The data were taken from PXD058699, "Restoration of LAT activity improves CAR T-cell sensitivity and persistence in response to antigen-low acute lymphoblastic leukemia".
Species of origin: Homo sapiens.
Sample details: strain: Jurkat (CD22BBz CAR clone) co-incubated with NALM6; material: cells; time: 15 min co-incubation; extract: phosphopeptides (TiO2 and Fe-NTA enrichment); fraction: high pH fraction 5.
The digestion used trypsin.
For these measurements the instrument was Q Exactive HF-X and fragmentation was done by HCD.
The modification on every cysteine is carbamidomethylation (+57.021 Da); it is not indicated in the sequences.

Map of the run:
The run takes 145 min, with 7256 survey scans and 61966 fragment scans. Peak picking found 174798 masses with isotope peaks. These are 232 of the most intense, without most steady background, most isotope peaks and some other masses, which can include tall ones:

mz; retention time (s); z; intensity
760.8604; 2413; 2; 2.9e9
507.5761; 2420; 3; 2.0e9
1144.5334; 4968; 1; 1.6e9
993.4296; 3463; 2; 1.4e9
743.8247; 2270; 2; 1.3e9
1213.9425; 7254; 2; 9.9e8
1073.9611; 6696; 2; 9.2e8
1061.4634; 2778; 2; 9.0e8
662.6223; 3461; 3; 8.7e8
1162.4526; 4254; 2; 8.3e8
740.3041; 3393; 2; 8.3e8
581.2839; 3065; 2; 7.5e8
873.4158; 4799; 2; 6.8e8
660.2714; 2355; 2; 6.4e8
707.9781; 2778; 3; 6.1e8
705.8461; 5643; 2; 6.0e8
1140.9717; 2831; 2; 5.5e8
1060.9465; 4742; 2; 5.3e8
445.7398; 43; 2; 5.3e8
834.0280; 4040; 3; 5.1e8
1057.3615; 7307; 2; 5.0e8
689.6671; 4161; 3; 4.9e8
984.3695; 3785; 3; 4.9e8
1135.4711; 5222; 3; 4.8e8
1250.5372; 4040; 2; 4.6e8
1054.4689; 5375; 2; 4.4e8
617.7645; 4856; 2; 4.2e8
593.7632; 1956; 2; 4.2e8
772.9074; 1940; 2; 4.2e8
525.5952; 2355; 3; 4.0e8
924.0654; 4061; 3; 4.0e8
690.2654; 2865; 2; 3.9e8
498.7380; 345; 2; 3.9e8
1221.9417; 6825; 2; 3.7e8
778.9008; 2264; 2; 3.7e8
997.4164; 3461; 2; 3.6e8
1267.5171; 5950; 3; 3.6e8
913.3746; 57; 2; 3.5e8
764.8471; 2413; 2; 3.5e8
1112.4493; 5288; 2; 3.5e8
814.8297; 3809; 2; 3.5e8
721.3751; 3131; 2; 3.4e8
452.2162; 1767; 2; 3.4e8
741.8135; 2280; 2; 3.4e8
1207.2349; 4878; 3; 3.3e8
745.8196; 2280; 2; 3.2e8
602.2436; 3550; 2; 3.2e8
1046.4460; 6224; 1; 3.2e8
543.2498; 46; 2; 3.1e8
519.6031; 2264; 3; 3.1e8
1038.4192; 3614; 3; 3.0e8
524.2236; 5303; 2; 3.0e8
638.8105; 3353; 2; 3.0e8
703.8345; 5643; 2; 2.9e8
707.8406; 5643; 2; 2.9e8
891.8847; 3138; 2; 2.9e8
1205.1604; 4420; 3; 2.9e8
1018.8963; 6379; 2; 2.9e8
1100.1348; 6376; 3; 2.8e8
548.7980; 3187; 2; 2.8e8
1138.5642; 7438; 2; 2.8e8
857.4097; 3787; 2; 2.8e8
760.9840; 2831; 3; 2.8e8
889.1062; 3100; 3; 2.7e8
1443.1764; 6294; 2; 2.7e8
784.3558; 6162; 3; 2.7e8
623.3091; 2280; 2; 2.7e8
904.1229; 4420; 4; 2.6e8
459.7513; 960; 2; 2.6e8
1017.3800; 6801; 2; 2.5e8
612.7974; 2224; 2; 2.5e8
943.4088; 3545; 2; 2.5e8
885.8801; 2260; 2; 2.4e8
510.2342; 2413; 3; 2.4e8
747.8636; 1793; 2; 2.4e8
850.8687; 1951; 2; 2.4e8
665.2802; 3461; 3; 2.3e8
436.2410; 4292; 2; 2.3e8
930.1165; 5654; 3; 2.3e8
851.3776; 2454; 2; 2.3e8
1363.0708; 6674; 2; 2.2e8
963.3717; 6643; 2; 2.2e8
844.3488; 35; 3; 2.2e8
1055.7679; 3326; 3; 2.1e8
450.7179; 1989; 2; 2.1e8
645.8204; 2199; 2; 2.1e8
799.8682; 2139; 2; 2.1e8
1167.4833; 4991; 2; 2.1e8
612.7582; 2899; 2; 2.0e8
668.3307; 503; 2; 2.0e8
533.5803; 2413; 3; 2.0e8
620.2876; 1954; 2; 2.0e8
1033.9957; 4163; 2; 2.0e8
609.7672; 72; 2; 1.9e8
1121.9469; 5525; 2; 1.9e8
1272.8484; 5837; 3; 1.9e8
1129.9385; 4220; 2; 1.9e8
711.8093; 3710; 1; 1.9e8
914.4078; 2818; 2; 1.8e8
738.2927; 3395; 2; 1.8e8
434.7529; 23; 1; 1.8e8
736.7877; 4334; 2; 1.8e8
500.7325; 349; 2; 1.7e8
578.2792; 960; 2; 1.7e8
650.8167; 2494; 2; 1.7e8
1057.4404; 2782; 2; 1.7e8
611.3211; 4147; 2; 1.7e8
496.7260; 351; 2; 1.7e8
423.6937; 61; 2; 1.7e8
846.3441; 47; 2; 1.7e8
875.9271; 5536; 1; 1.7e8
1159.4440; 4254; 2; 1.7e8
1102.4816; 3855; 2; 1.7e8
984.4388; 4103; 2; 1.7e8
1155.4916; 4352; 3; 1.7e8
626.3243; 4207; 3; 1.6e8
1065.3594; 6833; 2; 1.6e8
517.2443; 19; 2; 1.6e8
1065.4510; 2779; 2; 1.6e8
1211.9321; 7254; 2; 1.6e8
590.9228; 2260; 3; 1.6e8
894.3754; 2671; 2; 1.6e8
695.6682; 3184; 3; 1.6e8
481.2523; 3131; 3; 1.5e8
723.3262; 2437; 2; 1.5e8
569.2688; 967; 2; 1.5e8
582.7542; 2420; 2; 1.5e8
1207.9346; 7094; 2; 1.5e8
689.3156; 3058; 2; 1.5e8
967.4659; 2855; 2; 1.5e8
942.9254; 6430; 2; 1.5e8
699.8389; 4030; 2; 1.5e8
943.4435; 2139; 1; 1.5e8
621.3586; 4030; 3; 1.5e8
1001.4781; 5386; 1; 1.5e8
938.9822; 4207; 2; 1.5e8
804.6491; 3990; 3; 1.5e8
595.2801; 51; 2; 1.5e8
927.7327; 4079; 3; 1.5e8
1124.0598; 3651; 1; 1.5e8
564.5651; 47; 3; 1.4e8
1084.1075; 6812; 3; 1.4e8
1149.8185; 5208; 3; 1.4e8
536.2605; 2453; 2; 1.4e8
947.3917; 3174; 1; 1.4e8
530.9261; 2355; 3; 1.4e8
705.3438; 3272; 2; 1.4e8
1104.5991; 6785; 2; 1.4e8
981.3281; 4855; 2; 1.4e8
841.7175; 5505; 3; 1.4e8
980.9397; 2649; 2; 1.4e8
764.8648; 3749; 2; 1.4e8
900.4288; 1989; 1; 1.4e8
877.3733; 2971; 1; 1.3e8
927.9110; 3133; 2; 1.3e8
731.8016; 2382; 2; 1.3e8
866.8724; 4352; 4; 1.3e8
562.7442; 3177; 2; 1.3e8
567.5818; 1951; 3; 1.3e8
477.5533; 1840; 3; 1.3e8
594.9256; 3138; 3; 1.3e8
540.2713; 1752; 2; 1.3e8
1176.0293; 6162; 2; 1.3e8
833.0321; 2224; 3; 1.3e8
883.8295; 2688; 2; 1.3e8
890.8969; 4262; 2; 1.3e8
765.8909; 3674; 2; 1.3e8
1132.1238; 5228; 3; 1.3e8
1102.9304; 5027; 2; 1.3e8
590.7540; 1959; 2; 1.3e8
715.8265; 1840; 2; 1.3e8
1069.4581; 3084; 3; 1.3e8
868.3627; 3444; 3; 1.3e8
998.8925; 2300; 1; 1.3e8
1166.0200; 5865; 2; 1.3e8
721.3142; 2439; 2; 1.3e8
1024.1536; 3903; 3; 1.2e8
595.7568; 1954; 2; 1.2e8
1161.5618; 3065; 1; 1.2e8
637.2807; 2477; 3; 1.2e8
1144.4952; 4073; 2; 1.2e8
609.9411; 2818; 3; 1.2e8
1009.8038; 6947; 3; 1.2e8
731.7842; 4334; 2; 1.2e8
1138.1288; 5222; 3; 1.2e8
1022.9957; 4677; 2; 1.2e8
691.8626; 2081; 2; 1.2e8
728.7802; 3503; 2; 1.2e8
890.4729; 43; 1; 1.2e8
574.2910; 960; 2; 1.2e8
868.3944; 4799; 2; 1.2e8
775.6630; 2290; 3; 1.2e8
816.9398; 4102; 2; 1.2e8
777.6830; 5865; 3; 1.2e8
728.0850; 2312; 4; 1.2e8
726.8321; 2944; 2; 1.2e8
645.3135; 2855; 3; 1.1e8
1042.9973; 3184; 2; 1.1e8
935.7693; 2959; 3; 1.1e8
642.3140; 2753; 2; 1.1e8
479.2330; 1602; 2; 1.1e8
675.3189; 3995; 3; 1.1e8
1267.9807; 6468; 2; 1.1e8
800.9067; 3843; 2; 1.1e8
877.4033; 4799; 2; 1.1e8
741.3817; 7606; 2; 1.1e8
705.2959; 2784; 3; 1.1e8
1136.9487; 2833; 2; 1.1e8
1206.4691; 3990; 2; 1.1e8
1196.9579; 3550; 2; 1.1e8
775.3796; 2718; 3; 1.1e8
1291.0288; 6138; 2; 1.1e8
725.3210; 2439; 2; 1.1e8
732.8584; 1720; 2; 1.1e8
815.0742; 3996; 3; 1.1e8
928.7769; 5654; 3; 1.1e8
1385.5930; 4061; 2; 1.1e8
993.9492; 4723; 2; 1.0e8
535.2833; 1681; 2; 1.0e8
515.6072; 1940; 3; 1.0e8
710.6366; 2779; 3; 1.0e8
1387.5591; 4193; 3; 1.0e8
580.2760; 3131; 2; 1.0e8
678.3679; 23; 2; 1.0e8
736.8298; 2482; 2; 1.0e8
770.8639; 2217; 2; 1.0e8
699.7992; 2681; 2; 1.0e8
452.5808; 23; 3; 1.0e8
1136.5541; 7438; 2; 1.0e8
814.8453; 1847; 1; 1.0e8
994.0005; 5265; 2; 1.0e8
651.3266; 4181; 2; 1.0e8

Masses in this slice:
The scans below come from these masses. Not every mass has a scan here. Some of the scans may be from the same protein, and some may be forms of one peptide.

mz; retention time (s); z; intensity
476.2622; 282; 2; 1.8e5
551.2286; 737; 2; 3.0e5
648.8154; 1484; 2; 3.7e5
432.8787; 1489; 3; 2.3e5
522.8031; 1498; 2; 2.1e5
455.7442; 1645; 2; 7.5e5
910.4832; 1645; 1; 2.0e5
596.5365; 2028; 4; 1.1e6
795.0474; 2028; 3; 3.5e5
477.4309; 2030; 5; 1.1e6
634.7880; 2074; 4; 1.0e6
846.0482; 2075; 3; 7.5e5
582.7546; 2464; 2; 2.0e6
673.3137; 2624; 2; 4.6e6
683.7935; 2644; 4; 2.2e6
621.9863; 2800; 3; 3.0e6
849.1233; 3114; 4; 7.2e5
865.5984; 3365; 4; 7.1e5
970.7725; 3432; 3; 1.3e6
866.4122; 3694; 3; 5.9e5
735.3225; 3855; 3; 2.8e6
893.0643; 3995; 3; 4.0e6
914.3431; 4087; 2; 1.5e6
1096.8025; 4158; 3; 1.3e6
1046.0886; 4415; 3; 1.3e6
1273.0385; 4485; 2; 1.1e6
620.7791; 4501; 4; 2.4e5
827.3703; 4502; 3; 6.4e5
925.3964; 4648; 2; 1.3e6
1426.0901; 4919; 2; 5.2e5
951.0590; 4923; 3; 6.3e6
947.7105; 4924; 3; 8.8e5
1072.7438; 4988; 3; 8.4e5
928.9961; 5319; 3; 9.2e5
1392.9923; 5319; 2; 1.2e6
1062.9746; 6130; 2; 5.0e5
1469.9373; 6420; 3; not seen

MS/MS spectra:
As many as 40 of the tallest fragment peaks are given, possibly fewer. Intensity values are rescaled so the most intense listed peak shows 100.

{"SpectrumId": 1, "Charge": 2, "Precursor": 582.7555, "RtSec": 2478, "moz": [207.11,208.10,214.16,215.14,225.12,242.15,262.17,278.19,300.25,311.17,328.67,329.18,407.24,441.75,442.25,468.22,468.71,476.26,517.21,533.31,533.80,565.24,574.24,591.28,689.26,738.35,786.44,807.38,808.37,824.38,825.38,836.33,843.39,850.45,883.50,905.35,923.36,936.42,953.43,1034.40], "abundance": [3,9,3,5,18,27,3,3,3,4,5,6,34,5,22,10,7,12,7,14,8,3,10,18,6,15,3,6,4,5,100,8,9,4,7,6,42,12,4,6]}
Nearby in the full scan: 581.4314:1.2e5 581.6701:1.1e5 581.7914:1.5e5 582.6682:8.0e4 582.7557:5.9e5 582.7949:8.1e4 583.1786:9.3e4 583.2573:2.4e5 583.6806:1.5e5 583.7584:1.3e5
Assigned peaks: 407.24 = y3 +PER[+6.0201] | 574.24 = y4 +S[+79.9663] | 689.26 = y5 +D | 836.33 = y6 +F | 923.36 = y7 +S | 242.15 = b2 +LQ | 329.18 = b3 +S | 476.26 = b4 +F | 591.28 = b5 +D | 738.35 = y6-H3PO4 | 825.38 = y7-H3PO4 | 905.35 = y7-H2O | 953.43 = y8-H3PO4 | 1034.40 = y8-NH3 | 517.21 = y8-H2O++ | 225.12 = b2-NH3 | 311.17 = b3-H2O | 214.16 = a2
Sequence: LQSFDS[+79.9663]PER[+6.0201] (firm)

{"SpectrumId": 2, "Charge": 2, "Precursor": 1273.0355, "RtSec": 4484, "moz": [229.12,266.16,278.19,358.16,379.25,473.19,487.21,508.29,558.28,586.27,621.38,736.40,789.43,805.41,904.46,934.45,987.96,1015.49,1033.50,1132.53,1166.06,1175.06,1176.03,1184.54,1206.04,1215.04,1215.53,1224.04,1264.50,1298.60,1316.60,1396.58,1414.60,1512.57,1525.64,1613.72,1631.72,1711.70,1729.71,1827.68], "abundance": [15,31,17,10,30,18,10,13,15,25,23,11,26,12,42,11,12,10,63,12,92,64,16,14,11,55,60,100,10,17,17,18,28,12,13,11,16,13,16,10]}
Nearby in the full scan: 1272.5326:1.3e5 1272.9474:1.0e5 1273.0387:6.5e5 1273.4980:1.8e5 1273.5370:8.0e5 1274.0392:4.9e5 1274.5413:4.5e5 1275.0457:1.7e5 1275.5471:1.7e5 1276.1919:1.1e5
Assigned peaks: 266.16 = y2 +DK[+4.0251] | 379.25 = y3 +I | 508.29 = y4 +E | 621.38 = y5 +L | 736.40 = y6 +D | 1512.57 = y12 | 1827.68 = y15 +ADE | 229.12 = b2 +VE | 358.16 = b3 +E | 473.19 = b4 +D | 586.27 = b5 +L | 789.43 = b7 +K[+4.0251]A | 904.46 = b8 +D | 1033.50 = b9 +E | 1414.60 = y12-H3PO4 | 1729.71 = y15-H3PO4 | 987.96 = y17-H3PO4++ | 1015.49 = b9-H2O | 1711.70 = b15-H3PO4 | 558.28 = a5 | 1224.04 = p-H3PO4++ | 487.21 = EEDL internal
Sequence: VEEDLK[+4.0251]ADEPSS[+79.9663]EES[+79.9663]DLEIDK[+4.0251] (tentative); alternatively VEEDLK[+4.0251]ADEPS[+79.9663]SEES[+79.9663]DLEIDK[+4.0251] (tentative)
These differ only in where the modification sits.

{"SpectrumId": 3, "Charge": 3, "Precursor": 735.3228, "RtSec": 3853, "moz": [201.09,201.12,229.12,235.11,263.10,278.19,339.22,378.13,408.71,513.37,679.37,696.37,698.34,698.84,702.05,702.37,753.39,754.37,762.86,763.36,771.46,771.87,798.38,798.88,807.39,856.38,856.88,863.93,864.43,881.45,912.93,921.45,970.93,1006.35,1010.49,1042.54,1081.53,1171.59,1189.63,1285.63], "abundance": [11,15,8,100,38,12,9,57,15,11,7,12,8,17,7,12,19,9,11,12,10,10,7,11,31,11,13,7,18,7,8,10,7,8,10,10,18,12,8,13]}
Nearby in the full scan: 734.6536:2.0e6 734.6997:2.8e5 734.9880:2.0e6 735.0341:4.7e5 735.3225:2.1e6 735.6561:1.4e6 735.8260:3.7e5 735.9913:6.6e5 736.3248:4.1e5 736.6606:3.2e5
Assigned peaks: 339.22 = y3 +TSK[+4.0251] | 696.37 = y6 +EDI | 753.39 = y7 +G | 881.45 = y8 +Q | 1010.49 = y9 +E | 1081.53 = y10 +A | 864.43 = y8-NH3 | 1006.35 = b9-H2O
Sequence: NNEES[+79.9663]PTATVAEQGEDITSK[+4.0251] (fair); alternatively NNEESPT[+79.9663]ATVAEQGEDITSK[+4.0251] (speculative)
These differ only in where the modification sits.

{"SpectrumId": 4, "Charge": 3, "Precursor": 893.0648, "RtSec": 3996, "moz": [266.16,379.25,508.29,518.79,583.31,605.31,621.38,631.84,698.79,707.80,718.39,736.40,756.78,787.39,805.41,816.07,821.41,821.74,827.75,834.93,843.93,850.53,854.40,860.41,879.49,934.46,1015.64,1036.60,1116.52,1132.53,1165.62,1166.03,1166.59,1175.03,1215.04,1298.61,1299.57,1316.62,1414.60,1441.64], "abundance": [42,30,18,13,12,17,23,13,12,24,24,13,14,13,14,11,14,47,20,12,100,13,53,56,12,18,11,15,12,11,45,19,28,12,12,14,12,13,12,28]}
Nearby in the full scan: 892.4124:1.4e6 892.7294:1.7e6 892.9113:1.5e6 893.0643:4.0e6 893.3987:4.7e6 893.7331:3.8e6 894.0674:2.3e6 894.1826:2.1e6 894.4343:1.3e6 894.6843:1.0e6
Assigned peaks: 266.16 = y2 +DK[+4.0251] | 379.25 = y3 +I | 508.29 = y4 +E | 621.38 = y5 +L | 736.40 = y6 +D | 756.78 = y12++ | 605.31 = b5 | 718.39 = b6 +L | 518.79 = b9++ +K[+4.0251]AD | 1165.62 = b10 +E | 583.31 = b10++ | 631.84 = b11++ +P | 934.46 = y8-H3PO4 | 1414.60 = y12-H3PO4 | 707.80 = y12-H3PO4++ | 1215.04 = b21-H3PO4++ | 860.41 = p-H3PO4+++
Sequence: K[+4.0251]VEEDLK[+4.0251]ADEPSS[+79.9663]EES[+79.9663]DLEIDK[+4.0251] (tentative); alternatively K[+4.0251]VEEDLK[+4.0251]ADEPS[+79.9663]SEES[+79.9663]DLEIDK[+4.0251] (speculative)
These differ only in where the modification sits.

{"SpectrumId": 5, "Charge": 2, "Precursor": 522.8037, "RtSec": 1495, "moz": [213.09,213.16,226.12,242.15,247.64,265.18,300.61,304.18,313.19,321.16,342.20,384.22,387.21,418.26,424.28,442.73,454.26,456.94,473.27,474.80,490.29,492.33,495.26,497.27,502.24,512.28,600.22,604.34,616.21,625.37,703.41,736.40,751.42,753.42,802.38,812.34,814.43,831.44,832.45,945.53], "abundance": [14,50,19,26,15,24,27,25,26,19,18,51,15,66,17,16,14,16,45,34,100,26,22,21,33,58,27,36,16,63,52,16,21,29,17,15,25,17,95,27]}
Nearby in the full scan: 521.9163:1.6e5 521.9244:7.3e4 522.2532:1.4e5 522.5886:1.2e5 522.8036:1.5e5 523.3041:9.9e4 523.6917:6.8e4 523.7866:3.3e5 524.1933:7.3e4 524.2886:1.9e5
Assigned peaks: 265.18 = y2 +NK[+4.0251] | 490.29 = y4 +PQ | 604.34 = y5 +N | 703.41 = y6 +V | 832.45 = y7 +E | 945.53 = y8 +L | 473.27 = y8++ | 213.16 = b2 +VL | 342.20 = b3 +E | 814.43 = y7-H2O
Sequence: VLEVNPQNK[+4.0251] (firm)

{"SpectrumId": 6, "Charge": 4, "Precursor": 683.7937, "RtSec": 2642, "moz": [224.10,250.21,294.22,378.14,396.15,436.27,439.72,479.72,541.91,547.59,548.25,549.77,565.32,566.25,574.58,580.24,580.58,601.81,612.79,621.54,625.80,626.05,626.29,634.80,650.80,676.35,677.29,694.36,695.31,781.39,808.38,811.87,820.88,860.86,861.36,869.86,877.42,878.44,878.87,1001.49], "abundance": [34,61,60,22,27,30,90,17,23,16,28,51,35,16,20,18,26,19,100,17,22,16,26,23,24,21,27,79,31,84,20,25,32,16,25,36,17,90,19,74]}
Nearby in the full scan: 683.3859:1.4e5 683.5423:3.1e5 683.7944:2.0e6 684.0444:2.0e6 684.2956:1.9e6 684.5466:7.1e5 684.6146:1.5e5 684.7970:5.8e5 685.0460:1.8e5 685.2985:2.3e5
Assigned peaks: 250.21 = y2 +VK[+4.0251] | 436.27 = y4 +GE | 565.32 = y5 +E | 694.36 = y6 +E | 781.39 = y7 +S | 878.44 = y8 +P | 439.72 = y8++ | 396.15 = b3 +EEH | 566.25 = b5 +GI | 695.31 = b6 +E | 808.38 = b7 +L | 580.24 = b10++ +SS[+79.9663]P | 861.36 = b22+++ | 676.35 = y6-H2O | 378.14 = b3-H2O | 548.25 = b5-H2O | 677.29 = b6-H2O | 877.42 = b8-H2O | 878.87 = b15-H3PO4++
Sequence: EEHGIELSS[+79.9663]PR[+6.0201]HS[+79.9663]DNPSEEGEVK[+4.0251] (tentative); alternatively EEHGIELS[+79.9663]S[+79.9663]PR[+6.0201]HSDNPSEEGEVK[+4.0251] (tentative); alternatively EEHGIELS[+79.9663]SPR[+6.0201]HS[+79.9663]DNPSEEGEVK[+4.0251] (speculative)
These differ only in where the modification sits.

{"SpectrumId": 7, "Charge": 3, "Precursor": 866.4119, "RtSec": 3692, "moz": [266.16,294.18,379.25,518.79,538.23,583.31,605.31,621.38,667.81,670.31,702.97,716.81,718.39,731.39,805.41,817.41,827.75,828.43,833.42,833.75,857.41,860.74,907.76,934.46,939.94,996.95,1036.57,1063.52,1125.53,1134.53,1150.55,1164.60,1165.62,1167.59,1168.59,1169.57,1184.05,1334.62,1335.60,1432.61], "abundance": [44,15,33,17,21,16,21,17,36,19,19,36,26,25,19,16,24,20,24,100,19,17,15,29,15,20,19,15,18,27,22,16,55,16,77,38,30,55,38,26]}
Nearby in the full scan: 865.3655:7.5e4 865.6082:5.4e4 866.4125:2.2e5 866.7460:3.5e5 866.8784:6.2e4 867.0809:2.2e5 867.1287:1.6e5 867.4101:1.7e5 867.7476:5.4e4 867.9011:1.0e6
Assigned peaks: 266.16 = y2 +DK[+4.0251] | 379.25 = y3 +I | 621.38 = y5 +LE | 1432.61 = y12 | 716.81 = y12++ | 996.95 = y17++ | 605.31 = b5 | 718.39 = b6 +L | 1036.57 = b9 +K[+4.0251]AD | 518.79 = b9++ | 1165.62 = b10 +E | 583.31 = b10++ | 934.46 = y8-H3PO4 | 1063.52 = y9-H3PO4 | 1334.62 = y12-H3PO4 | 667.81 = y12-H3PO4++ | 1134.53 = y20-H3PO4++ | 1184.05 = y21-H3PO4++ | 939.94 = b17-H3PO4++ | 833.75 = p-H3PO4+++ | 860.74 = p-NH3+++
Sequence: K[+4.0251]VEEDLK[+4.0251]ADEPSSEES[+79.9663]DLEIDK[+4.0251] (good); alternatively K[+4.0251]VEEDLK[+4.0251]ADEPSS[+79.9663]EESDLEIDK[+4.0251] (speculative)
These differ only in where the modification sits.

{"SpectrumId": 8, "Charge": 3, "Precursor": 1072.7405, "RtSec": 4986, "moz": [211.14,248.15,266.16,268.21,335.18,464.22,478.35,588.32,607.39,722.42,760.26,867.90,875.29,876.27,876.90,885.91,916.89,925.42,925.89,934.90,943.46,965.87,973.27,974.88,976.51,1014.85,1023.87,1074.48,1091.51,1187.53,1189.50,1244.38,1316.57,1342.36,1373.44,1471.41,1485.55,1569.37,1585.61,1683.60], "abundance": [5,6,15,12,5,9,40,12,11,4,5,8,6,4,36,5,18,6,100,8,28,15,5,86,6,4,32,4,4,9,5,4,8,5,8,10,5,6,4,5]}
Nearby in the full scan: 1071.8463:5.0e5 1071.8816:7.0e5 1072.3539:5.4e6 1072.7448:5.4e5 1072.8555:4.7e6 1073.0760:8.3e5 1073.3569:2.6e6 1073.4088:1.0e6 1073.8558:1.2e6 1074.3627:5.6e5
Assigned peaks: 588.32 = y4 | 943.46 = y7 +PEE | 1187.53 = y9 +DE | 1316.57 = y10 +E | 1023.87 = b17-H3PO4++
Sequence: VT[+79.9663]DK[+4.0251]DCNES[+79.9663]TDNDELEDEPEEPFYR[+6.0201] (speculative); alternatively VTDK[+4.0251]DCNES[+79.9663]T[+79.9663]DNDELEDEPEEPFYR[+6.0201] (speculative); alternatively VT[+79.9663]DK[+4.0251]DCNEST[+79.9663]DNDELEDEPEEPFYR[+6.0201] (speculative)
These differ only in where the modification sits.

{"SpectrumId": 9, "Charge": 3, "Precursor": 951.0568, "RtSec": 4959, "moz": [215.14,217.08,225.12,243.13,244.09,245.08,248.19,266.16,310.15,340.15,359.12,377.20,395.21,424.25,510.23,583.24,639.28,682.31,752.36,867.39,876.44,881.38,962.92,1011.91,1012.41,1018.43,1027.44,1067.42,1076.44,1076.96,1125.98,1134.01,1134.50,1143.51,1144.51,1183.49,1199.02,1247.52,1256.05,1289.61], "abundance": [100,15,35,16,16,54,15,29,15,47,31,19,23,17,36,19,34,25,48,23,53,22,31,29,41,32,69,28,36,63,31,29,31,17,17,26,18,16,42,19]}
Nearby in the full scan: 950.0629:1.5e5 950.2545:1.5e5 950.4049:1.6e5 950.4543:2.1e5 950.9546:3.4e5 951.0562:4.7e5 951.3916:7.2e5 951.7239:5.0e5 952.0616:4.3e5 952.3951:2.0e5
Assigned peaks: 266.16 = y2 +DK[+4.0251] | 395.21 = y3 +E | 510.23 = y4 +D | 639.28 = y5 +E | 752.36 = y6 +I | 867.39 = y7 +D | 1143.51 = y9 +EF | 1011.91 = y15++ | 1076.44 = y16++ +E | 1125.98 = y17++ +V | 1247.52 = y19++ +EN | 243.13 = b2 +EL | 377.20 = y3-H2O | 881.38 = y14-H3PO4++ | 962.92 = y15-H3PO4++ | 1027.44 = y16-H3PO4++ | 1067.42 = y16-H2O++ | 1076.96 = y17-H3PO4++ | 1134.01 = y18-H3PO4++ | 1256.05 = y20-H3PO4++ | 225.12 = b2-H2O | 340.15 = b3-H2O | 583.24 = b5-H2O | 682.31 = b6-H2O | 215.14 = a2 | 217.08 = DE-CO internal | 244.09 = EN internal | 245.08 = DE internal | 359.12 = DEN internal | 1012.41 = y15++ iso1 | 1144.51 = y9 iso1
Sequence: ELDENVEYEER[+6.0201]ES[+79.9663]EFDIEDEDK[+4.0251] (firm)

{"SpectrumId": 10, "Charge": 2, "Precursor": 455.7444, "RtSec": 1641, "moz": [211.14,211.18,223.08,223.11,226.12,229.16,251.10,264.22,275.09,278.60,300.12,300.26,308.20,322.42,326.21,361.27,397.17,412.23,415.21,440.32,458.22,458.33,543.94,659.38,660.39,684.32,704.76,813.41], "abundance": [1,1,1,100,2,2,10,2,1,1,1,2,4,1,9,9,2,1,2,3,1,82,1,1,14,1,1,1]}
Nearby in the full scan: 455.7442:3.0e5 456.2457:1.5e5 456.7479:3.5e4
Assigned peaks: 264.22 = y2 +LK[+4.0251] | 361.27 = y3 +P | 458.33 = y4 +P | 660.39 = y6 +SD | 251.10 = b2 +SY | 440.32 = y4-H2O | 223.11 = a2 | 211.14 = PL internal | 300.12 = SDP internal | 308.20 = PPL internal | 397.17 = SDPP internal
Sequence: SYSDPPLK[+4.0251] (firm)

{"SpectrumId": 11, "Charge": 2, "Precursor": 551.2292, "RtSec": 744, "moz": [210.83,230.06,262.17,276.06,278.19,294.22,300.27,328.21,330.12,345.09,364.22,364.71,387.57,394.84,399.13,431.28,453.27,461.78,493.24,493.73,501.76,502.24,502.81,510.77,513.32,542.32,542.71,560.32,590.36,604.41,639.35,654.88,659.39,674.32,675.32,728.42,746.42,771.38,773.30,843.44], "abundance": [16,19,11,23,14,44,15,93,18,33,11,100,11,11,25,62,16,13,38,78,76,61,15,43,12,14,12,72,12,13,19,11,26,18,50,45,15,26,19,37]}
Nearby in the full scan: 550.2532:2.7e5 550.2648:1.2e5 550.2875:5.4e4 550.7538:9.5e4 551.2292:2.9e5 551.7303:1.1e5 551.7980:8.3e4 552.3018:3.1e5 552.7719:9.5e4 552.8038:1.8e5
Assigned peaks: 294.22 = y2 +LR[+6.0201] | 431.28 = y3 +H | 560.32 = y4 +E | 659.39 = y5 +V | 276.06 = b2 +CD | 542.32 = y4-H2O | 728.42 = y6-H3PO4 | 364.71 = y6-H3PO4++ | 843.44 = y7-H3PO4 | 345.09 = b3-H3PO4 | 502.24 = p-H3PO4++ | 542.71 = p-NH3++
Sequence: CDS[+79.9663]VEHLR[+6.0201] (firm)

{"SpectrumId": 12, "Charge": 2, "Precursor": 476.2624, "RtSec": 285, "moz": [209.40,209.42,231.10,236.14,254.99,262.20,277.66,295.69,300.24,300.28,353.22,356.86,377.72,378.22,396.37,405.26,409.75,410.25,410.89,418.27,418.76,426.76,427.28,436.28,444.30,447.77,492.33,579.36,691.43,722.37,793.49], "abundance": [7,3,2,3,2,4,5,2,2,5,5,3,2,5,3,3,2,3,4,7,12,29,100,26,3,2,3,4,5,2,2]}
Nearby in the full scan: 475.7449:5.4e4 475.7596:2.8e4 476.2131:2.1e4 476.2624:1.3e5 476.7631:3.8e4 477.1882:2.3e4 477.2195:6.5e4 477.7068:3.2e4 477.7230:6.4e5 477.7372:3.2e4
Assigned peaks: 410.25 = y3 +TQR[+6.0201] | 262.20 = b2 +R[+6.0201]V | 691.43 = y6-H3PO4 | 444.30 = b4-H3PO4 | 427.28 = p-H3PO4++
Sequence: R[+6.0201]VS[+79.9663]LTQR[+6.0201] (speculative)

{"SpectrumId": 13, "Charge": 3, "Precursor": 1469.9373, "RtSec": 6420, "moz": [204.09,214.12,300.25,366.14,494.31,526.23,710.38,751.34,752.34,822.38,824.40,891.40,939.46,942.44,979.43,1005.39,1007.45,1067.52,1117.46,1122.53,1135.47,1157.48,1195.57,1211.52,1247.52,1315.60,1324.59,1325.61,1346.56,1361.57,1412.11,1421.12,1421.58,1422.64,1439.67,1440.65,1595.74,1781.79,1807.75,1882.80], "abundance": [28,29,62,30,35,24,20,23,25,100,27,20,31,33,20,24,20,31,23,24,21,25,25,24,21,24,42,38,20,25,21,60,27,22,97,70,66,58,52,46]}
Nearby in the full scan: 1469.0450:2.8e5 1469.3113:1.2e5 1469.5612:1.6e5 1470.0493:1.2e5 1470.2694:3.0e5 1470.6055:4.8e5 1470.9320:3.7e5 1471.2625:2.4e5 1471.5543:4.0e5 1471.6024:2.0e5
Assigned peaks: 494.31 = y4 | 710.38 = y6 +SE | 939.46 = y8 +DN | 1067.52 = y9 +Q | 1195.57 = y10 +Q | 1595.74 = y14 | 1781.79 = y16 +GE | 891.40 = y16++ | 1007.45 = y18++ +MT | 214.12 = b2 +NV | 1422.64 = y12-NH3 | 822.38 = b7-H3PO4
Sequence: NVS[+79.9663]YK[+4.0251]EDDDFETDS[+79.9663]DDLIEMTGEGVDEQQDNSETIEK[+4.0251] (speculative); alternatively NVSYK[+4.0251]EDDDFET[+79.9663]DS[+79.9663]DDLIEMTGEGVDEQQDNSETIEK[+4.0251] (speculative); alternatively NVS[+79.9663]YK[+4.0251]EDDDFET[+79.9663]DSDDLIEMTGEGVDEQQDNSETIEK[+4.0251] (speculative)
These differ only in where the modification sits.

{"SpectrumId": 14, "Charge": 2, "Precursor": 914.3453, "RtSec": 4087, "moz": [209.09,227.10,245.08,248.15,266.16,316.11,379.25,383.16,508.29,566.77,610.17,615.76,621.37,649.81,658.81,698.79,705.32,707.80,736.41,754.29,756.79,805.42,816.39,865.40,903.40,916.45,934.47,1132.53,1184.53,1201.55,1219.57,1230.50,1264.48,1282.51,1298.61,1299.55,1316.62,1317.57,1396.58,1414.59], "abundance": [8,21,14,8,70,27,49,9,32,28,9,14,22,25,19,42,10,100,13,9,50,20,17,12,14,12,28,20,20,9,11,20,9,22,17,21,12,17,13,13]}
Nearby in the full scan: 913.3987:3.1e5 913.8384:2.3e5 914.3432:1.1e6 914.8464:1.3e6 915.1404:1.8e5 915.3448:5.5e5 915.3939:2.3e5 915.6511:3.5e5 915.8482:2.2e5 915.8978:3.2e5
Compared with scan 7, this peptide measures about 769.54 Da lighter. Recurring here: scan 7's y2, y3 and y5.
Assigned peaks: 266.16 = y2 +DK[+4.0251] | 379.25 = y3 +I | 508.29 = y4 +E | 621.37 = y5 +L | 903.40 = y7 +S[+79.9663]D | 756.79 = y12++ | 316.11 = b3 +ADE | 248.15 = y2-H2O | 805.42 = y7-H3PO4 | 934.47 = y8-H3PO4 | 1230.50 = y10-H3PO4 | 615.76 = y10-H3PO4++ | 1414.59 = y12-H3PO4 | 707.80 = y12-H3PO4++ | 209.09 = EP-H2O internal | 227.10 = EP internal | 245.08 = DE internal | 610.17 = PSS[+79.9663]EE internal
Sequence: ADEPSS[+79.9663]EES[+79.9663]DLEIDK[+4.0251] (good); alternatively ADEPS[+79.9663]SEES[+79.9663]DLEIDK[+4.0251] (speculative)
These differ only in where the modification sits.

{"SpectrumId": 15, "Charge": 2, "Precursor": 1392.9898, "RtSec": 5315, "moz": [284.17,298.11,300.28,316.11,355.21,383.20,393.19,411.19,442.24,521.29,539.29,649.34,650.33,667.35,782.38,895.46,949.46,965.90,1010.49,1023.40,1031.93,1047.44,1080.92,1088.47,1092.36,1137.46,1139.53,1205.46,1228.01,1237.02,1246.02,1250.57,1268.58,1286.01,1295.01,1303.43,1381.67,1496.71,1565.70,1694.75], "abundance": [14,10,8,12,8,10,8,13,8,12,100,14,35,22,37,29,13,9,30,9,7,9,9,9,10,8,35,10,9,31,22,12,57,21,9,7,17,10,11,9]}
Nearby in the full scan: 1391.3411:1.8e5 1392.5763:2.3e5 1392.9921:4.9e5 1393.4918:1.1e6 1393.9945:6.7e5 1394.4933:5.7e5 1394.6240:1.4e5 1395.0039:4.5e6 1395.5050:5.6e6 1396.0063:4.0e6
Assigned peaks: 284.17 = y2 +HK | 355.21 = y3 +A | 442.24 = y4 +S | 539.29 = y5 +P | 667.35 = y6 +Q | 782.38 = y7 +D | 895.46 = y8 +I | 1010.49 = y9 +D | 1139.53 = y10 +E | 1268.58 = y11 +E | 1381.67 = y12 +I | 316.11 = b3 +EAD | 521.29 = y5-H2O | 649.34 = y6-H2O | 650.33 = y6-NH3 | 1250.57 = y11-H2O | 1565.70 = y14-H3PO4 | 1694.75 = y15-H3PO4 | 298.11 = b3-H2O | 411.19 = b4-H2O | 393.19 = PSAH internal
Sequence: EADIDS[+79.9663]S[+79.9663]DES[+79.9663]DIEEDIDQPSAHK (good)

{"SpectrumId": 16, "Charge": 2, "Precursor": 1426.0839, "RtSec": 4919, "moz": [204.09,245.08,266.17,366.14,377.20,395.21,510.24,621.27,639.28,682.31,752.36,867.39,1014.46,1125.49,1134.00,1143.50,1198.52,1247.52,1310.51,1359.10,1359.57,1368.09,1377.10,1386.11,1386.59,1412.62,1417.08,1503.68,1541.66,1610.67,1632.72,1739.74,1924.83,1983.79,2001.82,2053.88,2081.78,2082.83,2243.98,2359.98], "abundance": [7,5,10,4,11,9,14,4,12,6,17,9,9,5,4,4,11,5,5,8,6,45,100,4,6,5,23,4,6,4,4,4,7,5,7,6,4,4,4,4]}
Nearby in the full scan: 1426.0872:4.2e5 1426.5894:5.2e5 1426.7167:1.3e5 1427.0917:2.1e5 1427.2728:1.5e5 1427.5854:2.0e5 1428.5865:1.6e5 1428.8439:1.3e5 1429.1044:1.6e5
The same neutral mass as scan 9, at another charge. Recurring here: that scan's y2, y3, y4, y5, y6, y7, y9 and y19++.
Assigned peaks: 266.17 = y2 +DK[+4.0251] | 395.21 = y3 +E | 510.24 = y4 +D | 639.28 = y5 +E | 752.36 = y6 +I | 867.39 = y7 +D | 1014.46 = y8 +F | 1143.50 = y9 +E | 1310.51 = y10 +S[+79.9663] | 1247.52 = y19++ | 1412.62 = b11 | 1541.66 = b12 +E | 377.20 = y3-H2O | 621.27 = y5-H2O | 1125.49 = y9-H2O | 1503.68 = y12-H3PO4 | 1632.72 = y13-H3PO4 | 1924.83 = y15-H3PO4 | 2053.88 = y16-H3PO4 | 1134.00 = y18-H3PO4++ | 1198.52 = y19-H3PO4++ | 682.31 = b6-H2O | 1610.67 = b13-H3PO4 | 1739.74 = b14-H3PO4 | 2001.82 = b16-H3PO4 | 2081.78 = b16-H2O | 2243.98 = b18-H3PO4 | 1377.10 = p-H3PO4++ | 1417.08 = p-H2O++ | 245.08 = DE internal
Sequence: ELDENVEYEER[+6.0201]ES[+79.9663]EFDIEDEDK[+4.0251] (firm)

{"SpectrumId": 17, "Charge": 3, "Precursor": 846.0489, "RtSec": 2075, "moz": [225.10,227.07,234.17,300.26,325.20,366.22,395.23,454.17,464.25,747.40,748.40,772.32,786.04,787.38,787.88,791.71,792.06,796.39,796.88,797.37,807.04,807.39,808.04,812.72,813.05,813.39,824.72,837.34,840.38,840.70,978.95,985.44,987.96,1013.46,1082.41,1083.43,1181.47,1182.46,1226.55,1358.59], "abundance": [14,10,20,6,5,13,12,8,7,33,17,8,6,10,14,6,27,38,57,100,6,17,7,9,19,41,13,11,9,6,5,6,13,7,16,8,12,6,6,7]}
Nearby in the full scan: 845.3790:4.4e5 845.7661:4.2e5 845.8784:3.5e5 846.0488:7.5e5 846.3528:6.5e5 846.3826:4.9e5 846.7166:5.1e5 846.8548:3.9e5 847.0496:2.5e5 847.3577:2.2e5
Assigned peaks: 395.23 = y3 +PM[+15.9949]K[+4.0251] | 225.10 = b2 +HS | 454.17 = b4 +DN | 1082.41 = b10 | 1181.47 = b11 +V | 772.32 = b14++ +K[+4.0251]DD | 987.96 = b18++ | 464.25 = y4-H3PO4 | 978.95 = b18-H2O++ | 813.39 = p-H3PO4+++ | 824.72 = p-CH4SO+++
Sequence: HSDNPSEEGEVK[+4.0251]DDGLEK[+4.0251]S[+79.9663]PM[+15.9949]K[+4.0251] (good)

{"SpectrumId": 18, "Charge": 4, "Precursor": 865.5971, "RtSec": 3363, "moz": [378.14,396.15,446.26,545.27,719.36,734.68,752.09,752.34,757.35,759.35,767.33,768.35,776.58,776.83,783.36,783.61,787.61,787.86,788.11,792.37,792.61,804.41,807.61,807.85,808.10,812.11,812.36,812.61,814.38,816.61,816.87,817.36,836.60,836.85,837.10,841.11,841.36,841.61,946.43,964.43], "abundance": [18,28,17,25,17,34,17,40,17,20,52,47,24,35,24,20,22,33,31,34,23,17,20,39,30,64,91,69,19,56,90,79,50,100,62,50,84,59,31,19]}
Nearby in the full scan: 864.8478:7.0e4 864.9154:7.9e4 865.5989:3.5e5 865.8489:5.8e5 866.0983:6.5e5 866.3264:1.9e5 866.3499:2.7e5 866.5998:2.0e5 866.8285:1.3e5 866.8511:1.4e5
Assigned peaks: 446.26 = y4 | 804.41 = y7 +KDD | 545.27 = y10++ +GEV | 396.15 = b3 +EEH | 757.35 = y14-H3PO4++ | 814.38 = y15-H3PO4++ | 378.14 = b3-H2O | 964.43 = b9-H3PO4 | 841.11 = p-H3PO4++++ | 841.36 = p-H3PO4++++ iso1 | 841.61 = p-H3PO4++++ iso2
Sequence: EEHGIELSS[+79.9663]PRHS[+79.9663]DNPS[+79.9663]EEGEVKDDGLEK (tentative); alternatively EEHGIELS[+79.9663]S[+79.9663]PRHSDNPS[+79.9663]EEGEVKDDGLEK (speculative); alternatively EEHGIELS[+79.9663]SPRHS[+79.9663]DNPS[+79.9663]EEGEVKDDGLEK (speculative)
These differ only in where the modification sits.

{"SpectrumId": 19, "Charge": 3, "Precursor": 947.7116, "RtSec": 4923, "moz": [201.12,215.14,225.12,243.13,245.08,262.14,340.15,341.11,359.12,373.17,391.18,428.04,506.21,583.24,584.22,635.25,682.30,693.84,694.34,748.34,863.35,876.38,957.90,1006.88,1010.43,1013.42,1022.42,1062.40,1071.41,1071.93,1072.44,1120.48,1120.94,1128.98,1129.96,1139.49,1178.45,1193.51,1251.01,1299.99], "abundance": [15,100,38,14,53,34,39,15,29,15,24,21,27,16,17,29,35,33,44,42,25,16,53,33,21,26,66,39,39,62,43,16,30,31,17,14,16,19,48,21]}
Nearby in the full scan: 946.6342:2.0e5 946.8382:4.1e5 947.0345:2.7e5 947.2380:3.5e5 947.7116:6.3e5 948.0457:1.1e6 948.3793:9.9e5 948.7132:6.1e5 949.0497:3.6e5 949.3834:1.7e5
Relative to scan 9, this peptide measures about 10.04 Da lighter. Shared peaks include scan 9's b2. Moved by the same mass, divided by the ion's charge: that scan's y15++ to 1006.88, y16++ to 1071.41, y17++ to 1120.94.
Assigned peaks: 262.14 = y2 +DK | 391.18 = y3 +E | 506.21 = y4 +D | 635.25 = y5 +E | 748.34 = y6 +I | 1010.43 = y8 +FD | 1006.88 = y15++ | 1071.41 = y16++ +E | 1120.94 = y17++ +V | 1299.99 = y20++ +DEN | 243.13 = b2 +EL | 373.17 = y3-H2O | 957.90 = y15-H3PO4++ | 1022.42 = y16-H3PO4++ | 1062.40 = y16-H2O++ | 1128.98 = y18-H3PO4++ | 1251.01 = y20-H3PO4++ | 225.12 = b2-H2O | 340.15 = b3-H2O | 583.24 = b5-H2O | 584.22 = b5-NH3 | 682.30 = b6-H2O | 215.14 = a2 | 245.08 = DE internal | 341.11 = DEN-H2O internal | 359.12 = DEN internal
Sequence: ELDENVEYEERES[+79.9663]EFDIEDEDK (firm)

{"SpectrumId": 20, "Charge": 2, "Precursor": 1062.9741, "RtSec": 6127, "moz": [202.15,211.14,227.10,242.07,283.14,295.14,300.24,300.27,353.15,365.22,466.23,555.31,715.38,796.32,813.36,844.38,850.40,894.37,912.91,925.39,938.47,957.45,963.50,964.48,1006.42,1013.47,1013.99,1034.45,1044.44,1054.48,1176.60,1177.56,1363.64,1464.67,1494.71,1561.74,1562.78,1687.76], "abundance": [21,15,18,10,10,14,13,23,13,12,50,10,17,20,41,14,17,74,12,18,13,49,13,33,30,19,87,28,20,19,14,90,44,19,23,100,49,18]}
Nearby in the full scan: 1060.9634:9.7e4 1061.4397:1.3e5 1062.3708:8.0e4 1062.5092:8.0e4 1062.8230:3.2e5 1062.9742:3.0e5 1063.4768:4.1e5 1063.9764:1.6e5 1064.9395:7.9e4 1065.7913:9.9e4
Assigned peaks: 894.37 = y7 | 1177.56 = y10 +LGI | 1363.64 = y11 +W | 1464.67 = y12 +T | 1561.74 = y13 +P | 1006.42 = y17++ | 211.14 = b2 +LP | 1687.76 = y15-H3PO4 | 844.38 = y15-H3PO4++ | 957.45 = y17-H3PO4++ | 466.23 = b5-H3PO4 | 850.40 = b8-H3PO4 | 963.50 = b9-H3PO4 | 1013.99 = p-H3PO4++ | 227.10 = PE internal
Sequence: LPEGS[+79.9663]PTWLGISCSSYER[+6.0201] (firm)

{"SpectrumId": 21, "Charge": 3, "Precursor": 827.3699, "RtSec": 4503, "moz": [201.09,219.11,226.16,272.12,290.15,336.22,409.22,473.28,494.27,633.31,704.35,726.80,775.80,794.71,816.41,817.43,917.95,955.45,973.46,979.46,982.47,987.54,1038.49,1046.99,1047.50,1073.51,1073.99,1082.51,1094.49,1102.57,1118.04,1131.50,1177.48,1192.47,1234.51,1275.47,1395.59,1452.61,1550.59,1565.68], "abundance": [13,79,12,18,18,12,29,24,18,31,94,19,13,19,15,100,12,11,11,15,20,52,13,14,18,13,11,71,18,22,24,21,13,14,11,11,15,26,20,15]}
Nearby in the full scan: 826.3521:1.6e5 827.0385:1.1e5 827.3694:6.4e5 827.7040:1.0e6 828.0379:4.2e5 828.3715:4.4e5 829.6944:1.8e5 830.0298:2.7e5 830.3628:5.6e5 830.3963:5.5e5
Assigned peaks: 336.22 = y3 +QGK[+4.0251] | 473.28 = y4 +H | 633.31 = y5 +C | 704.35 = y6 +A | 817.43 = y7 +I | 409.22 = y7++ | 987.54 = y9 +GI | 494.27 = y9++ | 1102.57 = y10 +D | 1131.50 = y19++ | 219.11 = b2 +FA | 290.15 = b3 +A | 1192.47 = b10 | 1550.59 = b13 +WDG | 775.80 = b13++ | 917.95 = y16-H3PO4++ | 982.47 = y17-H3PO4++ | 1046.99 = y18-H3PO4++ | 1082.51 = y19-H3PO4++ | 1118.04 = y20-H3PO4++ | 979.46 = b9-H3PO4 | 1094.49 = b10-H3PO4 | 1395.59 = b12-H3PO4 | 1452.61 = b13-H3PO4 | 726.80 = b13-H3PO4++ | 794.71 = p-H3PO4+++ | 201.09 = AE internal | 272.12 = AAE internal
Sequence: FAAEEAR[+6.0201]ES[+79.9663]DWDGIIACHQGK[+4.0251] (firm)

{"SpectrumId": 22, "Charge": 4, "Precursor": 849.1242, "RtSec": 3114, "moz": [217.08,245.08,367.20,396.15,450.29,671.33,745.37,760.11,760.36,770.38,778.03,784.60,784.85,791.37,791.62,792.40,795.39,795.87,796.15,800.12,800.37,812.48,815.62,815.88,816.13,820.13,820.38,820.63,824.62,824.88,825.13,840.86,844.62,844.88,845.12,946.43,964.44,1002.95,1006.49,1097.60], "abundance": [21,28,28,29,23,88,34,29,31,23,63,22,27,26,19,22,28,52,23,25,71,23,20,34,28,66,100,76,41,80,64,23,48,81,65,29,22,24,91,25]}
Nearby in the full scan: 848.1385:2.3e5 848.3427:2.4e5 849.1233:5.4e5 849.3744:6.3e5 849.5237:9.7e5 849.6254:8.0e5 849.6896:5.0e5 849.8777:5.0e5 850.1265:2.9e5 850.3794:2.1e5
Assigned peaks: none
Sequence: unidentified

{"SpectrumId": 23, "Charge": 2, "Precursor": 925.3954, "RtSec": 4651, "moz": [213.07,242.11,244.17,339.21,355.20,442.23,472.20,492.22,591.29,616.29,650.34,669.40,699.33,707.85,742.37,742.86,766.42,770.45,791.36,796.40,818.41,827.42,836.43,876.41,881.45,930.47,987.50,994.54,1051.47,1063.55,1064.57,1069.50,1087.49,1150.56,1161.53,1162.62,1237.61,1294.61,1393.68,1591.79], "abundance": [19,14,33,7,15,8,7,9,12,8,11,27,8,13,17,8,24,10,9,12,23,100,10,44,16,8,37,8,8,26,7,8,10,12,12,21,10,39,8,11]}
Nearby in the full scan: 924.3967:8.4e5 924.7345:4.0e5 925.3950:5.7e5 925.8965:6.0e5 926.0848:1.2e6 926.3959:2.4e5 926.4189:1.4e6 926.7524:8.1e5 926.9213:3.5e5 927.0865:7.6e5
Assigned peaks: 339.21 = y3 +GTR[+6.0201] | 766.42 = y7 | 881.45 = y8 +D | 994.54 = y9 +L | 1161.53 = y10 +S[+79.9663] | 699.33 = y12++ +HV | 1063.55 = y10-H3PO4 | 1162.62 = y11-H3PO4 | 650.34 = y12-H3PO4++ | 707.85 = y13-H3PO4++ | 791.36 = y14-H3PO4++ | 492.22 = b5-H3PO4 | 591.29 = b6-H3PO4 | 876.41 = p-H3PO4++
Sequence: GLS[+79.9663]DHVS[+79.9663]LDGQELGTR[+6.0201] (firm)

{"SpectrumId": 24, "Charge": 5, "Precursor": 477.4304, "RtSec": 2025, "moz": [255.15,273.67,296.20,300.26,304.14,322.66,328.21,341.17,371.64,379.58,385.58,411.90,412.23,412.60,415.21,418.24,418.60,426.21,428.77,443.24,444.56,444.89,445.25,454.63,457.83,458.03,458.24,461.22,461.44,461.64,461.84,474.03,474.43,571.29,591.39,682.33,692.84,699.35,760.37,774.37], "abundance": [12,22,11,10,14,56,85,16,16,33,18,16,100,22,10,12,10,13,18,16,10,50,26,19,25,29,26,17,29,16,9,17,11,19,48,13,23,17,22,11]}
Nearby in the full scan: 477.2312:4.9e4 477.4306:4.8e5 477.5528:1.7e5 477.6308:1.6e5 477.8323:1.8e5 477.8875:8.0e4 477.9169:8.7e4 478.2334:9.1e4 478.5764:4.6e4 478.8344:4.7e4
Assigned peaks: 328.21 = y2 +FR[+6.0201] | 443.24 = y3 +D | 571.29 = y4 +Q | 699.35 = y5 +Q | 304.14 = b4++ | 692.84 = b10++ | 774.37 = b11++ +Y | 426.21 = y3-NH3 | 682.33 = y5-NH3 | 341.17 = y5-H2O++ | 255.15 = b4-H3PO4++ | 457.83 = p-H3PO4^5 | 474.03 = p-NH3^5 | 458.03 = p-H3PO4^5 iso1 | 458.24 = p-H3PO4^5 iso2
Sequence: R[+6.0201]R[+6.0201]S[+79.9663]DEFR[+6.0201]PQNYHQQDFR[+6.0201] (good)

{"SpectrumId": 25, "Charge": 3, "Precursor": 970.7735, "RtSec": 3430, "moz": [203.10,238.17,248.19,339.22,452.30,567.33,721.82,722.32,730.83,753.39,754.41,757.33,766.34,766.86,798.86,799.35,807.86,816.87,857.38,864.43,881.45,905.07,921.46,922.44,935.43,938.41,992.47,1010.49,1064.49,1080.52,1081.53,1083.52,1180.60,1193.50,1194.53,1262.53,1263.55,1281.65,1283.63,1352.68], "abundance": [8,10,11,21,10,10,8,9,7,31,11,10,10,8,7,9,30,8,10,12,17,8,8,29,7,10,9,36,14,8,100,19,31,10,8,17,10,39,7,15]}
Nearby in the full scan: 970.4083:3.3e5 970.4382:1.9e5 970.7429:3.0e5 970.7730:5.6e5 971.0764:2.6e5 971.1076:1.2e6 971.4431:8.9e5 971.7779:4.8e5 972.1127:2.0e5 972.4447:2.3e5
Assigned peaks: 238.17 = y2 +SK[+4.0251] | 339.22 = y3 +T | 452.30 = y4 +I | 567.33 = y5 +D | 753.39 = y7 +GE | 881.45 = y8 +Q | 1010.49 = y9 +E | 1081.53 = y10 +A | 1180.60 = y11 +V | 1281.65 = y12 +T | 1352.68 = y13 +A | 203.10 = b2 +TT | 935.43 = b9 | 1064.49 = b10 +E | 864.43 = y8-NH3 | 992.47 = y9-H2O | 1262.53 = b12-H3PO4 | 730.83 = b14-H3PO4++ | 766.34 = b15-H3PO4++ | 816.87 = b16-H3PO4++
Sequence: TTDEGAK[+4.0251]NNEES[+79.9663]PTATVAEQGEDITSK[+4.0251] (firm)

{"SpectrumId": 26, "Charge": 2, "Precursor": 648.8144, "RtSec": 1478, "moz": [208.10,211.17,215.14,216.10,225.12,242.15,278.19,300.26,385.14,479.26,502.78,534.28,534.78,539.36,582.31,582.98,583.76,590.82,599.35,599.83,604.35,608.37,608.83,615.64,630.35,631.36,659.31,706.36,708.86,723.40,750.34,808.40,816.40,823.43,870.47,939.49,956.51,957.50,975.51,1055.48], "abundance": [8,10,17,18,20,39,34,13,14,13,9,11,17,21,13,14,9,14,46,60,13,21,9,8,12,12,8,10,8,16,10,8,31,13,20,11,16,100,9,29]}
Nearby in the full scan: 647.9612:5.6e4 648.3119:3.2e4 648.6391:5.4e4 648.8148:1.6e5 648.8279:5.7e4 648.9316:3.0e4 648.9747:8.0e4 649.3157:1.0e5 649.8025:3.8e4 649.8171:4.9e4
Relative to scan 1, this peptide measures about 132.12 Da heavier. The peaks in common include scan 1's b2. Shifted by that mass: scan 1's y3 to 539.36 (y4 here), y4 to 706.36 (y5 here), y7 to 1055.48 (y8 here).
Assigned peaks: 539.36 = y4 | 706.36 = y5 +S[+79.9663] | 1055.48 = y8 +SFD | 242.15 = b2 +LQ | 608.37 = y5-H3PO4 | 723.40 = y6-H3PO4 | 870.47 = y7-H3PO4 | 957.50 = y8-H3PO4 | 479.26 = y8-H3PO4++ | 583.76 = y9-NH3++ | 225.12 = b2-NH3 | 599.83 = p-H3PO4++ | 216.10 = QS internal
Sequence: LQSFDS[+79.9663]PER[+6.0201]K[+4.0251] (firm)

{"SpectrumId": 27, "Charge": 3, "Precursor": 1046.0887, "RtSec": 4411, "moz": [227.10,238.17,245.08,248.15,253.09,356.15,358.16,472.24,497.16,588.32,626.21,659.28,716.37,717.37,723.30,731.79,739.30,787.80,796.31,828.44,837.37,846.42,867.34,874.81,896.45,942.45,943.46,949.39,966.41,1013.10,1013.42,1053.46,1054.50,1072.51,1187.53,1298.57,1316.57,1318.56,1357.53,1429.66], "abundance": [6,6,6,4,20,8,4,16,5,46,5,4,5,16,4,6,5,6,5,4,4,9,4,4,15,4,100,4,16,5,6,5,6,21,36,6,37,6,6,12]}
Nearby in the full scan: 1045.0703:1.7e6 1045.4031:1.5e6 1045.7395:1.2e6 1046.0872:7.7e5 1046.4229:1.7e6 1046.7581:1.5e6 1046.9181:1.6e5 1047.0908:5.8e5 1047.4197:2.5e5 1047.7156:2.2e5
Assigned peaks: 588.32 = y4 | 717.37 = y5 +E | 943.46 = y7 +PE | 472.24 = y7++ | 1072.51 = y8 +E | 1187.53 = y9 +D | 1316.57 = y10 +E | 1429.66 = y11 +L | 837.37 = b7 | 966.41 = b8 +E | 1054.50 = y8-H2O | 1298.57 = y10-H2O | 949.39 = b8-NH3 | 227.10 = EP internal | 245.08 = DE internal | 248.15 = DK[+4.0251] internal | 356.15 = EPE internal | 358.16 = DEL internal
Sequence: VTDK[+4.0251]DCNES[+79.9663]TDNDELEDEPEEPFYR[+6.0201] (tentative); alternatively VTDK[+4.0251]DCNEST[+79.9663]DNDELEDEPEEPFYR[+6.0201] (tentative)
These differ only in where the modification sits.

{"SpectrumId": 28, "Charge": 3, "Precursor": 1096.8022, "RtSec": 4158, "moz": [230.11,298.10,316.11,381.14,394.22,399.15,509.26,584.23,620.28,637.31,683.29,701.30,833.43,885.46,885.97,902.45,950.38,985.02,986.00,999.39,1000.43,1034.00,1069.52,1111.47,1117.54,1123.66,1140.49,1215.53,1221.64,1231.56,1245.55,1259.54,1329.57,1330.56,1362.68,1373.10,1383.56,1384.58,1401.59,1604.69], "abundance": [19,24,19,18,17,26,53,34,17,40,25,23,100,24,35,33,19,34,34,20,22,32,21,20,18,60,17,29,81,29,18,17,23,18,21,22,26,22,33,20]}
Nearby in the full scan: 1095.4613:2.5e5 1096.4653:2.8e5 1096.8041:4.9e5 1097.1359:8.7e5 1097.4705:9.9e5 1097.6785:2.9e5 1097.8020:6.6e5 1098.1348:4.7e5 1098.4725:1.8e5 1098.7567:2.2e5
Assigned peaks: 394.22 = y3 +QDK[+4.0251] | 509.26 = y4 +D | 637.31 = y5 +Q | 833.43 = y7 +PV | 1000.43 = y8 +S[+79.9663] | 1215.53 = y10 +SQ | 1329.57 = y11 +N | 1604.69 = y13 +FQ | 316.11 = b3 +EGE | 701.30 = b7 | 1401.59 = b13 | 620.28 = y5-NH3 | 902.45 = y8-H3PO4 | 1111.47 = y9-NH3 | 1117.54 = y10-H3PO4 | 1245.55 = y22-H3PO4++ | 298.10 = b3-H2O | 399.15 = b4-H2O | 584.23 = b6-H2O | 683.29 = b7-H2O | 1383.56 = b13-H2O | 1384.58 = b13-NH3 | 230.11 = TQ internal
Sequence: EGETQGVAFEHESPADFQNSQS[+79.9663]PVQDQDK[+4.0251] (good)

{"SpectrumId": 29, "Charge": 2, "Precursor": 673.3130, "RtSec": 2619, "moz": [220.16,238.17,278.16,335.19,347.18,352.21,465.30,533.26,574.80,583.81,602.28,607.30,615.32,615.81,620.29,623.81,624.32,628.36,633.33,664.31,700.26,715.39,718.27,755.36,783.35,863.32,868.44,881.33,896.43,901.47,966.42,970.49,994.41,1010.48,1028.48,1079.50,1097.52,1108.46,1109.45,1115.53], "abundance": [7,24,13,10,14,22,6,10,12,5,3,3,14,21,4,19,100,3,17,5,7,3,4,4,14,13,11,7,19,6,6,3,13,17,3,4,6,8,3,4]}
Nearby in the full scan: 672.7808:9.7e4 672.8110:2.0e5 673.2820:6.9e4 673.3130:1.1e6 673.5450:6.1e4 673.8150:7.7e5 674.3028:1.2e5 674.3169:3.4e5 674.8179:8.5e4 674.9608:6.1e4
Assigned peaks: 238.17 = y2 +SK[+4.0251] | 352.21 = y3 +N | 465.30 = y4 +I | 628.36 = y5 +Y | 715.39 = y6 +S | 901.47 = y7 +W | 278.16 = b2 +R[+6.0201]D | 718.27 = b5 +S[+79.9663]WS | 881.33 = b6 +Y | 994.41 = b7 +I | 1108.46 = b8 +N | 220.16 = y2-H2O | 335.19 = y3-NH3 | 970.49 = y8-H3PO4 | 347.18 = b3-H3PO4 | 533.26 = b4-H3PO4 | 620.29 = b5-H3PO4 | 700.26 = b5-H2O | 783.35 = b6-H3PO4 | 863.32 = b6-H2O | 896.43 = b7-H3PO4 | 1010.48 = b8-H3PO4 | 1097.52 = b9-H3PO4 | 966.42 = a7 | 624.32 = p-H3PO4++ | 664.31 = p-H2O++
Sequence: R[+6.0201]DS[+79.9663]WSYINSK[+4.0251] (firm)

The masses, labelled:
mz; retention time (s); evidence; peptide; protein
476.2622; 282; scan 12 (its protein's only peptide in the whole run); R[+6.0201]VS[+79.9663]LTQR[+6.0201] (only a guess); PPP1R16A, if the peptide is right (rests on one peptide)
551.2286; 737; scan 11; CDS[+79.9663]VEHLR[+6.0201]; SH3BP5L
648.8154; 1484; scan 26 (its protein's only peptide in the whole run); LQSFDS[+79.9663]PER[+6.0201]K[+4.0251]; RBM6 (rests on one peptide)
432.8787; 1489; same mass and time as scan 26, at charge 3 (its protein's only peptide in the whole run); LQSFDS[+79.9663]PER[+6.0201]K[+4.0251]; RBM6 (rests on one peptide)
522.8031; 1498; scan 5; VLEVNPQNK[+4.0251]; FKBP5
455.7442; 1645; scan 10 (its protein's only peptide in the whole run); SYSDPPLK[+4.0251]; HNRNPF (rests on one peptide)
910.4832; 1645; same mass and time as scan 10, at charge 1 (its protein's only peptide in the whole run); SYSDPPLK[+4.0251]; HNRNPF (rests on one peptide)
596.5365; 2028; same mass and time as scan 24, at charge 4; R[+6.0201]R[+6.0201]S[+79.9663]DEFR[+6.0201]PQNYHQQDFR[+6.0201]; CHD2
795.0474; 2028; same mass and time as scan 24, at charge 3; R[+6.0201]R[+6.0201]S[+79.9663]DEFR[+6.0201]PQNYHQQDFR[+6.0201]; CHD2
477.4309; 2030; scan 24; R[+6.0201]R[+6.0201]S[+79.9663]DEFR[+6.0201]PQNYHQQDFR[+6.0201]; CHD2
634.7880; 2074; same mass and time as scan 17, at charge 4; HSDNPSEEGEVK[+4.0251]DDGLEK[+4.0251]S[+79.9663]PM[+15.9949]K[+4.0251]; CHD2
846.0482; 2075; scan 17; HSDNPSEEGEVK[+4.0251]DDGLEK[+4.0251]S[+79.9663]PM[+15.9949]K[+4.0251]; CHD2
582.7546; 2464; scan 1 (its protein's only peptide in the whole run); LQSFDS[+79.9663]PER[+6.0201]; RBM6 (rests on one peptide)
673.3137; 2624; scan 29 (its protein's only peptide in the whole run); R[+6.0201]DS[+79.9663]WSYINSK[+4.0251]; ITGA4 (rests on one peptide)
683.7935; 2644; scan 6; EEHGIELSS[+79.9663]PR[+6.0201]HS[+79.9663]DNPSEEGEVK[+4.0251] (site uncertain); CHD2
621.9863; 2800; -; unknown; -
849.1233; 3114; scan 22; unknown; -
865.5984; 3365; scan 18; EEHGIELSS[+79.9663]PRHS[+79.9663]DNPS[+79.9663]EEGEVKDDGLEK (only a guess); CHD2, if the peptide is right
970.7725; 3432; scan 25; TTDEGAK[+4.0251]NNEES[+79.9663]PTATVAEQGEDITSK[+4.0251]; FKBP5
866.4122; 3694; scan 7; K[+4.0251]VEEDLK[+4.0251]ADEPSSEES[+79.9663]DLEIDK[+4.0251] (site uncertain); ST13P4 (or a close relative)
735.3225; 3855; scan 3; NNEES[+79.9663]PTATVAEQGEDITSK[+4.0251] (site uncertain); FKBP5
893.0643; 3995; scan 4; K[+4.0251]VEEDLK[+4.0251]ADEPSS[+79.9663]EES[+79.9663]DLEIDK[+4.0251] (site uncertain); ST13P4 (or a close relative)
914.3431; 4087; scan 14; ADEPSS[+79.9663]EES[+79.9663]DLEIDK[+4.0251] (site uncertain); ST13P4 (or a close relative)
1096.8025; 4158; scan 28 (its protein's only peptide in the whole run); EGETQGVAFEHESPADFQNSQS[+79.9663]PVQDQDK[+4.0251]; RBM6 (rests on one peptide)
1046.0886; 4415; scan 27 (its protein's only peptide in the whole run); VTDK[+4.0251]DCNES[+79.9663]TDNDELEDEPEEPFYR[+6.0201] (site uncertain); ZBTB1 (rests on one peptide)
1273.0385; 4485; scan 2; VEEDLK[+4.0251]ADEPSS[+79.9663]EES[+79.9663]DLEIDK[+4.0251] (site uncertain); ST13P4 (or a close relative)
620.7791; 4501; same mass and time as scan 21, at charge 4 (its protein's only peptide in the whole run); FAAEEAR[+6.0201]ES[+79.9663]DWDGIIACHQGK[+4.0251]; WDR36 (rests on one peptide)
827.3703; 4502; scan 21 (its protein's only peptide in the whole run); FAAEEAR[+6.0201]ES[+79.9663]DWDGIIACHQGK[+4.0251]; WDR36 (rests on one peptide)
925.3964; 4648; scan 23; GLS[+79.9663]DHVS[+79.9663]LDGQELGTR[+6.0201]; SH3BP5L
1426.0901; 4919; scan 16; ELDENVEYEER[+6.0201]ES[+79.9663]EFDIEDEDK[+4.0251]; RBBP5
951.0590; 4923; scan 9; ELDENVEYEER[+6.0201]ES[+79.9663]EFDIEDEDK[+4.0251]; RBBP5
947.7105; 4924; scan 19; ELDENVEYEERES[+79.9663]EFDIEDEDK; RBBP5
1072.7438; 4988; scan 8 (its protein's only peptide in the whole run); VT[+79.9663]DK[+4.0251]DCNES[+79.9663]TDNDELEDEPEEPFYR[+6.0201] (only a guess); ZBTB1, if the peptide is right (rests on one peptide)
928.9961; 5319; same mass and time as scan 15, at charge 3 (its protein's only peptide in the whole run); EADIDS[+79.9663]S[+79.9663]DES[+79.9663]DIEEDIDQPSAHK; CPSF2 (rests on one peptide)
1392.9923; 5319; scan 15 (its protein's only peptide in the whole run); EADIDS[+79.9663]S[+79.9663]DES[+79.9663]DIEEDIDQPSAHK; CPSF2 (rests on one peptide)
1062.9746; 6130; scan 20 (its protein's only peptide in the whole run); LPEGS[+79.9663]PTWLGISCSSYER[+6.0201]; NAB1 (rests on one peptide)
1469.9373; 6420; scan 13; NVS[+79.9663]YK[+4.0251]EDDDFETDS[+79.9663]DDLIEMTGEGVDEQQDNSETIEK[+4.0251] (only a guess); CHD2, if the peptide is right

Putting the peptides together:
- Scans 1, 26 and 28: 3 peptides of RNA-binding protein 6 (RBM6, P78332). These scans cover residues 341-369 and 1020-1029 of its 1123 residues.
- Scans 2, 4, 7 and 14: 3 peptides of Putative protein FAM10A4 (ST13P4, Q8IZP2). These scans cover residues 60-81 of its 240 residues. Each could also come from a close relative.
- Scans 3, 5 and 25: 3 peptides of Peptidyl-prolyl cis-trans isomerase FKBP5 (FKBP5, Q13451). These scans cover residues 2-28 and 377-385 of its 457 residues.
- Scans 6, 17 and 24: 3 peptides of Chromodomain-helicase-DNA-binding protein 2 (CHD2, O14647). These scans cover residues 1357-1389 and 1726-1742 of its 1828 residues. Scans 13 and 18 may belong here too.
- Scans 11 and 23: 2 peptides of SH3 domain-binding protein 5-like (SH3BP5L, Q7L8J4). These scans cover residues 348-371 of its 393 residues.